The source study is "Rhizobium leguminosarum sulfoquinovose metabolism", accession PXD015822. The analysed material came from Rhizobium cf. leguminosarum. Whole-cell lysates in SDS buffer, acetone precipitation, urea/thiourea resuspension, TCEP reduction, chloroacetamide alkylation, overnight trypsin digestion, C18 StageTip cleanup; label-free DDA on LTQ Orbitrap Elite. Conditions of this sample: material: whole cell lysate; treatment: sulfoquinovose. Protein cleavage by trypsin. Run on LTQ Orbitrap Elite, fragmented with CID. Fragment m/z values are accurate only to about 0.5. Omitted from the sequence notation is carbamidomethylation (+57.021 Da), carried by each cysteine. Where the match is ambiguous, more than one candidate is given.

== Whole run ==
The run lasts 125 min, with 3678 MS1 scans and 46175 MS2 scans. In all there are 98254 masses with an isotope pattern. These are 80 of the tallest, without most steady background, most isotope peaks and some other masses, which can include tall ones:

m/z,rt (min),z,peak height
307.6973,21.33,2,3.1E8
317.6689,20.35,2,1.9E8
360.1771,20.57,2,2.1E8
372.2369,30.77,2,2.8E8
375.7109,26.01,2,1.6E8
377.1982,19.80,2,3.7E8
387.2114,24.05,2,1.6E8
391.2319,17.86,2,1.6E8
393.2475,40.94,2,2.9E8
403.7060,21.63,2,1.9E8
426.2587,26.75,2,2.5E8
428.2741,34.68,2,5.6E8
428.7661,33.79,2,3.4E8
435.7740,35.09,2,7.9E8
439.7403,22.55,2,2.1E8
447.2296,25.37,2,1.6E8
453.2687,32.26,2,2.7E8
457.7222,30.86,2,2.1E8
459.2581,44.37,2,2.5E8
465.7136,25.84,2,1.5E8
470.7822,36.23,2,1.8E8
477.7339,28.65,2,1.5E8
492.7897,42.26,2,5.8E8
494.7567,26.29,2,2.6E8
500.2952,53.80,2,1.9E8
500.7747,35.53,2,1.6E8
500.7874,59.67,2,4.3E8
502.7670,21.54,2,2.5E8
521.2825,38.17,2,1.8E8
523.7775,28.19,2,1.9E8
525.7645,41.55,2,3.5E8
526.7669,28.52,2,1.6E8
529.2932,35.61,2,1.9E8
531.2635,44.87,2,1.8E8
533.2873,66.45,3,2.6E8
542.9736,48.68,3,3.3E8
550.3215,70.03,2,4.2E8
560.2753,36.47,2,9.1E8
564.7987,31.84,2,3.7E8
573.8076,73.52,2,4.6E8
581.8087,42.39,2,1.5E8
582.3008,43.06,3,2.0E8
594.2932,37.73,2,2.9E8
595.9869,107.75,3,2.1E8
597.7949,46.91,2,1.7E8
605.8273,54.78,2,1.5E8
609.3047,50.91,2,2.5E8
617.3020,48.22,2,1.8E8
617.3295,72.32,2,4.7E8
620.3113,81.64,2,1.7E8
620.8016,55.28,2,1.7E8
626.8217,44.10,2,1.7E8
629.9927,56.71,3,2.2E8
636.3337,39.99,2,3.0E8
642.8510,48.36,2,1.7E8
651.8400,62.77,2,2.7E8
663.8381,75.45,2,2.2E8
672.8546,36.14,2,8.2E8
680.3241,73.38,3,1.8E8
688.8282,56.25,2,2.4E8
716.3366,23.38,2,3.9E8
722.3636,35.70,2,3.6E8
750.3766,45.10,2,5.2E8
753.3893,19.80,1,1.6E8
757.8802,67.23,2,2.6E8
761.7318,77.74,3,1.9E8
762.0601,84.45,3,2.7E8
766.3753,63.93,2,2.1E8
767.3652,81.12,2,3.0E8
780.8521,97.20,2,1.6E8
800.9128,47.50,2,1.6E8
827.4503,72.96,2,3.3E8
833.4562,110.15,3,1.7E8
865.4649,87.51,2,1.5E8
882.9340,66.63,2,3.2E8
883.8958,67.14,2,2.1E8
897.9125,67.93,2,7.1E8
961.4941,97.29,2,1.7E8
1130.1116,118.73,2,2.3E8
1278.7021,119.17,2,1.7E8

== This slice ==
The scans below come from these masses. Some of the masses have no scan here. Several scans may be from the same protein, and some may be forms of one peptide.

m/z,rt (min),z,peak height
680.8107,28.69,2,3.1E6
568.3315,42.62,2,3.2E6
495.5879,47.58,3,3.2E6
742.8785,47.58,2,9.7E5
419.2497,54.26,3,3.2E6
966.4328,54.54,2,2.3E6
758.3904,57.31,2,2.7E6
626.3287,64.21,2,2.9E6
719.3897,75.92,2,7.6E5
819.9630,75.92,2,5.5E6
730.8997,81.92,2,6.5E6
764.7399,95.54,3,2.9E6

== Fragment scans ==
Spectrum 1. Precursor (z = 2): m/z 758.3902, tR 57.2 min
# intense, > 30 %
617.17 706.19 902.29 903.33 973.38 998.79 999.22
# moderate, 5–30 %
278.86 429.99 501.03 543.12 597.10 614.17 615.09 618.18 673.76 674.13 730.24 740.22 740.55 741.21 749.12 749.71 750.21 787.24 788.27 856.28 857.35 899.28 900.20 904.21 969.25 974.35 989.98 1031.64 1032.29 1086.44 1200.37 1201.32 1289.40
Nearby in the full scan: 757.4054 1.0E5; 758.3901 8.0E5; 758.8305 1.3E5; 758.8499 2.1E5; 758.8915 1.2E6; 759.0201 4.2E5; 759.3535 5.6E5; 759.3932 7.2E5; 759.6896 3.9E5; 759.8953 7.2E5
Identified fragments: 902.29 y9+, 903.33 y9+ isotope, 617.17 y6+, 973.38 y10+, 974.35 y10+ isotope, 618.18 y6+ isotope, 614.17 b6+, 787.24 y8+, 749.12 precursor-H2O++, 730.24 y7+, 597.10 b6-NH3+, 899.28 b9+, 788.27 y8+ isotope, 1086.44 y11+, 1201.32 y12+, 429.99 b4+, 543.12 b5+, 900.20 b9+ isotope
Rank 1: INSDLAN[Deamidated]GIGNLASR, 0.98
Protein: Methionine--tRNA ligase (metG, A0A179BBI9, Rhizobium leguminosarum)

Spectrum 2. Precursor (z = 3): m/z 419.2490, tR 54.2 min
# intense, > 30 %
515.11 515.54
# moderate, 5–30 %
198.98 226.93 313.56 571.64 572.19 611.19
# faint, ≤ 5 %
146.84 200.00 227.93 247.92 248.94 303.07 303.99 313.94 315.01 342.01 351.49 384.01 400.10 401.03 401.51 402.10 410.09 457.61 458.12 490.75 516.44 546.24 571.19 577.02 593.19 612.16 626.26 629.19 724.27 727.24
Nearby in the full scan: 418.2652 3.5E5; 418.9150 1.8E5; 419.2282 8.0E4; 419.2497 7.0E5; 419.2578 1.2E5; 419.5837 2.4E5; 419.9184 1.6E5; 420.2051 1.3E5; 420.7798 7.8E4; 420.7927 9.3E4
Identified fragments: 515.11 y10++, 571.64 y11++, 198.98 a2+, 226.93 b2+, 457.61 y9++, 303.07 y2+, 342.01 b3+
Rank 1: LLDLVAAAADKR, 0.99
Protein: Methionine--tRNA ligase (metG, A0A179BBI9, Rhizobium leguminosarum)

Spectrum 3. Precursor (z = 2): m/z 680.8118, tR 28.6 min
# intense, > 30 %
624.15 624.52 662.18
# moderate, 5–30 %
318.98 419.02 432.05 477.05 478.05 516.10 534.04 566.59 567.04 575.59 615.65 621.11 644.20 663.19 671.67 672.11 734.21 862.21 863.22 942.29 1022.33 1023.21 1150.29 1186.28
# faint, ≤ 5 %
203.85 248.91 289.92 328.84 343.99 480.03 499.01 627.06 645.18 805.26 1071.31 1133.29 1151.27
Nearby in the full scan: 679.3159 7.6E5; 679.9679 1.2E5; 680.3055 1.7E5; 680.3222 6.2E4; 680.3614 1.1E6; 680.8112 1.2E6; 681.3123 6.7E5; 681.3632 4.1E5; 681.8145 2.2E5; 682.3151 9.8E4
Identified fragments: 624.15 y11++, 1022.33 y9+, 566.59 y10-H2O++, 621.11 y5+, 862.21 y8+, 734.21 y6+, 1023.21 y9+ isotope, 534.04 y4+, 1150.29 y10+, 419.02 y3+, 432.05 y8++, 942.29 b9+, 671.67 precursor-H2O++, 863.22 y8+ isotope, 516.10 y4-H2O+, 1186.28 b11+, 575.59 y10++, 627.06 b6+, 1133.29 y10-NH3+, 289.92 y2+, 1071.31 b10+, 499.01 b4+, 805.26 y7+, 1151.27 y10+ isotope
Rank 1: IPQCGALSDEDR, 0.99
Protein: Methionine--tRNA ligase (metG, A0A179BBI9, Rhizobium leguminosarum)

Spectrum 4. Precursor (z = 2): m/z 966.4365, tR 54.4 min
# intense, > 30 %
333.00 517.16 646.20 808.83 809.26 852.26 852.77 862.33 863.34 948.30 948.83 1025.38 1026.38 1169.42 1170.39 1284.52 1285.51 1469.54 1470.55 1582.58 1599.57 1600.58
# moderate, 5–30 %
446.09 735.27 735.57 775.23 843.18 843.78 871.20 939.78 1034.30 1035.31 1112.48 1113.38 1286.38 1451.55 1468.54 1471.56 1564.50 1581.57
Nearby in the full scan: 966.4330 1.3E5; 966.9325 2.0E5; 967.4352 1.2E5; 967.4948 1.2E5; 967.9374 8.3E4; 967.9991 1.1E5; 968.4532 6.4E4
Identified fragments: 852.77 y16++, 1284.52 y12+, 862.33 y8+, 1169.42 y11+, 1025.38 y9+, 809.26 y15++, 1285.51 y12+ isotope, 1469.54 y14+, 1170.39 y11+ isotope, 333.00 y3+, 1470.55 y14+ isotope, 1600.58 b15+ isotope, 1026.38 y9+ isotope, 1599.57 b15+, 863.34 y8+ isotope, 646.20 y6+, 517.16 y5+, 1582.58 b15-NH3+, 446.09 y4+, 1112.48 y10+, 1581.57 b15-H2O+, 843.18 y16-H2O++, 775.23 y7+, 1113.38 y10+ isotope, 1468.54 b14-H2O+, 735.57 y14++, 1451.55 y14-H2O+
Rank 1: EVSFGQDGSYSEEAIGTR, 0.99
Protein: Methionine--tRNA ligase (metG, A0A179BBI9, Rhizobium leguminosarum)

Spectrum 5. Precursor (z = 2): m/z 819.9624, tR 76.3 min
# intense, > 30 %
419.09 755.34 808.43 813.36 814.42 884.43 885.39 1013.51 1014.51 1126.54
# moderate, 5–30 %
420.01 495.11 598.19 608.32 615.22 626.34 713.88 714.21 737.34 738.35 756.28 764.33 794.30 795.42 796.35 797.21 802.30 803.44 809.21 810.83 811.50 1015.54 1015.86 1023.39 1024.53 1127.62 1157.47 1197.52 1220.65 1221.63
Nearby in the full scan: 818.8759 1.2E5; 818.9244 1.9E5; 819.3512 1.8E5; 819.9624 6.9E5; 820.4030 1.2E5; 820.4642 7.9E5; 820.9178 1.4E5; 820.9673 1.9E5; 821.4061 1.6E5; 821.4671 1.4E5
Identified fragments: 813.36 y7+, 884.43 y8+, 1013.51 y9+, 814.42 y7+ isotope, 808.43 b9-H2O+, 419.09 y3+, 755.34 b8+, 1126.54 y10+, 1014.51 y9+ isotope, 615.22 y5+, 737.34 b8-H2O+, 608.32 b7-H2O+, 1127.62 y10+ isotope, 796.35 y7-NH3+, 1220.65 b13+, 1024.53 b11+, 795.42 y7-H2O+, 1197.52 y11+, 810.83 precursor-H2O++, 713.88 y14++, 598.19 y5-NH3+ or a7+, 738.35 b8-H2O+ isotope, 420.01 y3+ isotope, 797.21 y7-NH3+ isotope, 626.34 b7+
Rank 1: LVAGTALEAPTPVFPR, 0.99
Protein: Methionine--tRNA ligase (metG, A0A179BBI9, Rhizobium leguminosarum)

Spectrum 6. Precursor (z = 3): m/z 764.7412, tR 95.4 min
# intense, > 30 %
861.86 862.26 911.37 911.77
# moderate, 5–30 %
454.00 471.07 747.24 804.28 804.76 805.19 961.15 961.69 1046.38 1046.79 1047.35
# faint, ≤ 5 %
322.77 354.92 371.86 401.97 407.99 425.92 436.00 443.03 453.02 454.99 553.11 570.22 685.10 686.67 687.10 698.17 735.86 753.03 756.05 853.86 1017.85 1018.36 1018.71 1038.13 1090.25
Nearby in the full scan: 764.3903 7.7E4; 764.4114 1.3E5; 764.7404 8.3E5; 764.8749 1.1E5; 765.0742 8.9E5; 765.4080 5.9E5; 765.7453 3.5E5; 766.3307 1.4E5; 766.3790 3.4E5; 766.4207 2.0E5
Identified fragments: 911.77 y16++, 862.26 y15++, 1046.79 y19++, 804.28 y14++, 961.15 y17++, 471.07 b5+, 1018.36 y18++, 570.22 b6+
Rank 1: SLGNVVDPVNLVNHFGLDQVR, 0.90
Protein: Methionine--tRNA ligase (metG, A0A179BBI9, Rhizobium leguminosarum)

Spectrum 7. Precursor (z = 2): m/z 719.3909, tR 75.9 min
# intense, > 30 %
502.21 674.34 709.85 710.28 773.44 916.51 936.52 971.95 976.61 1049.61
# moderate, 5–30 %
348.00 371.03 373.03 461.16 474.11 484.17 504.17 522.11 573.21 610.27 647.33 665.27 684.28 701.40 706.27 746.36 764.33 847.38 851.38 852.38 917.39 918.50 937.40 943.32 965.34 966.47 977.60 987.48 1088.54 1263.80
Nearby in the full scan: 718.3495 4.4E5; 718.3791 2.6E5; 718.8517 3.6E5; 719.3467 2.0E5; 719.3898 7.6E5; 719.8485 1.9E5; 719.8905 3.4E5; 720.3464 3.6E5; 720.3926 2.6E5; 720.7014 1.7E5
Identified fragments: 936.52 y8+, 710.28 precursor-H2O++, 773.44 y7+, 674.34 y6+, 1049.61 y9+, 502.21 b5+ or y4+, 573.21 y5+, 484.17 b5-H2O+ or y4-H2O+, 847.38 b8-H2O+, 647.33 b6-H2O+, 918.50 y8-H2O+ or b9-H2O+, 764.33 b7+, 665.27 b6+, 746.36 b7-H2O+, 937.40 y8+ isotope
Rank 1: MGTVLYVTAEVVR, 0.99
Protein: Methionine--tRNA ligase (metG, A0A179BBI9, Rhizobium leguminosarum)

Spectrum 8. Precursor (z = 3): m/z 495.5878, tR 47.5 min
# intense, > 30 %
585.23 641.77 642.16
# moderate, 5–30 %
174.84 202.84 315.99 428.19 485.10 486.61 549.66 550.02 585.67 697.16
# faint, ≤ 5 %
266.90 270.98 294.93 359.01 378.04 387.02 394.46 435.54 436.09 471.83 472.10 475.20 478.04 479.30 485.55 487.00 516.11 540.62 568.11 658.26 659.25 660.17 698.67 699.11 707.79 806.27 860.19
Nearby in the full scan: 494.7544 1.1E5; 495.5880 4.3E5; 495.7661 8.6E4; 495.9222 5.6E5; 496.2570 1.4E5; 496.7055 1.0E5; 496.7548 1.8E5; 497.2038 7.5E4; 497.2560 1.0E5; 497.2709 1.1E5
Identified fragments: 641.77 y12++, 585.23 y11++, 549.66 y10++, 428.19 y12+++, 202.84 b2+, 485.10 y9++, 315.99 b3+, 387.02 b4+, 471.83 y13+++, 435.54 y8++
Rank 1: AMLAEVDALHASTR, 0.99
Protein: Methionine--tRNA ligase (metG, A0A179BBI9, Rhizobium leguminosarum)

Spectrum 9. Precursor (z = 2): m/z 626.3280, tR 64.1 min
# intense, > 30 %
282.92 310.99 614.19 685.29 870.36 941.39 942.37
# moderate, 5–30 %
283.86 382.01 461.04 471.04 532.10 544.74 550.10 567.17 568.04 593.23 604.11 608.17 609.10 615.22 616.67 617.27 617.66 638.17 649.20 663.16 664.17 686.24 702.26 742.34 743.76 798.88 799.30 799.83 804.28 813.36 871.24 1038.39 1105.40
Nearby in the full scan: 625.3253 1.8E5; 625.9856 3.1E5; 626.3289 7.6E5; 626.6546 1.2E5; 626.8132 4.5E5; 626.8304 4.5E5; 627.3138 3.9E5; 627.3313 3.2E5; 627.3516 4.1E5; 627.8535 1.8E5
Identified fragments: 941.39 y9+, 282.92 a2+, 870.36 y8+, 942.37 y9+ isotope, 614.19 y5+, 685.29 y6+, 310.99 b2+, 382.01 b3+, 567.17 b5+, 871.24 y8+ isotope, 617.27 precursor-H2O++, 686.24 y6+ isotope, 1105.40 b10+, 813.36 y7+, 471.04 y9++, 615.22 y5+ isotope, 568.04 b5+ isotope, 638.17 b6+, 550.10 b5-NH3+, 544.74 y10++
Rank 1: YFAGQAPWALK, 0.99
Protein: Methionine--tRNA ligase (metG, A0A179BBI9, Rhizobium leguminosarum)

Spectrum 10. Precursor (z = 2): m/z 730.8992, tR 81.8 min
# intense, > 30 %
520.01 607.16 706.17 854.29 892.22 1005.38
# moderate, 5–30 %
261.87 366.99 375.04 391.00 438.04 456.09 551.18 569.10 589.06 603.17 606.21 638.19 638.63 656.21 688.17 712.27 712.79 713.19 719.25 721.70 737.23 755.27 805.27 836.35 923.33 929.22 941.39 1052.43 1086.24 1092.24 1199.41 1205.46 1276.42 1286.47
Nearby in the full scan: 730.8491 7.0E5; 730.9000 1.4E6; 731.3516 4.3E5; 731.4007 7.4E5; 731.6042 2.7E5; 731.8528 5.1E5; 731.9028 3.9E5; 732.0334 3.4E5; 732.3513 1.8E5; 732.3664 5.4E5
Identified fragments: 706.17 y6+, 607.16 y5+, 1005.38 y9+, 892.22 y8+, 520.01 y4+, 854.29 b9+, 805.27 y7+, 836.35 b9-H2O+, 721.70 precursor-H2O++, 941.39 b10+, 638.63 y12++, 456.09 b5+, 638.19 b7-H2O+, 551.18 b6-H2O+, 569.10 b6+, 755.27 b8+, 1205.46 y11+, 391.00 y3+, 737.23 b8-H2O+, 603.17 y11++, 1052.43 b11-H2O+, 1276.42 y12+, 1286.47 b13+, 688.17 y6-H2O+, 589.06 y5-H2O+, 923.33 b10-H2O+, 656.21 b7+
Rank 1: ALASIISVVSETDR, 0.99
Protein: Methionine--tRNA ligase (metG, A0A179BBI9, Rhizobium leguminosarum)

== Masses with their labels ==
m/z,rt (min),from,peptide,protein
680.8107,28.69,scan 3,IPQCGALSDEDR,metG
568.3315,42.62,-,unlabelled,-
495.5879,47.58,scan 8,AMLAEVDALHASTR,metG
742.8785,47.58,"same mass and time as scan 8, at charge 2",AMLAEVDALHASTR,metG
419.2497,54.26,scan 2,LLDLVAAAADKR,metG
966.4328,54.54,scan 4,EVSFGQDGSYSEEAIGTR,metG
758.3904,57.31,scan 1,INSDLAN[Deamidated]GIGNLASR,metG
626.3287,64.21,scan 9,YFAGQAPWALK,metG
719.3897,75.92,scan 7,MGTVLYVTAEVVR,metG
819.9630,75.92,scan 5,LVAGTALEAPTPVFPR,metG
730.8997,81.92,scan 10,ALASIISVVSETDR,metG
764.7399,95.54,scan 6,SLGNVVDPVNLVNHFGLDQVR,metG

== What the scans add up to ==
- Scans 1, 2, 3, 4, 5, 6, 7, 8, 9 and 10: 10 peptides of Methionine--tRNA ligase (metG, A0A179BBI9, Rhizobium leguminosarum). These scans cover residues 306-326, 332-364, 377-402, 413-437, 444-456, 473-484 and 495-510 of its 516 residues.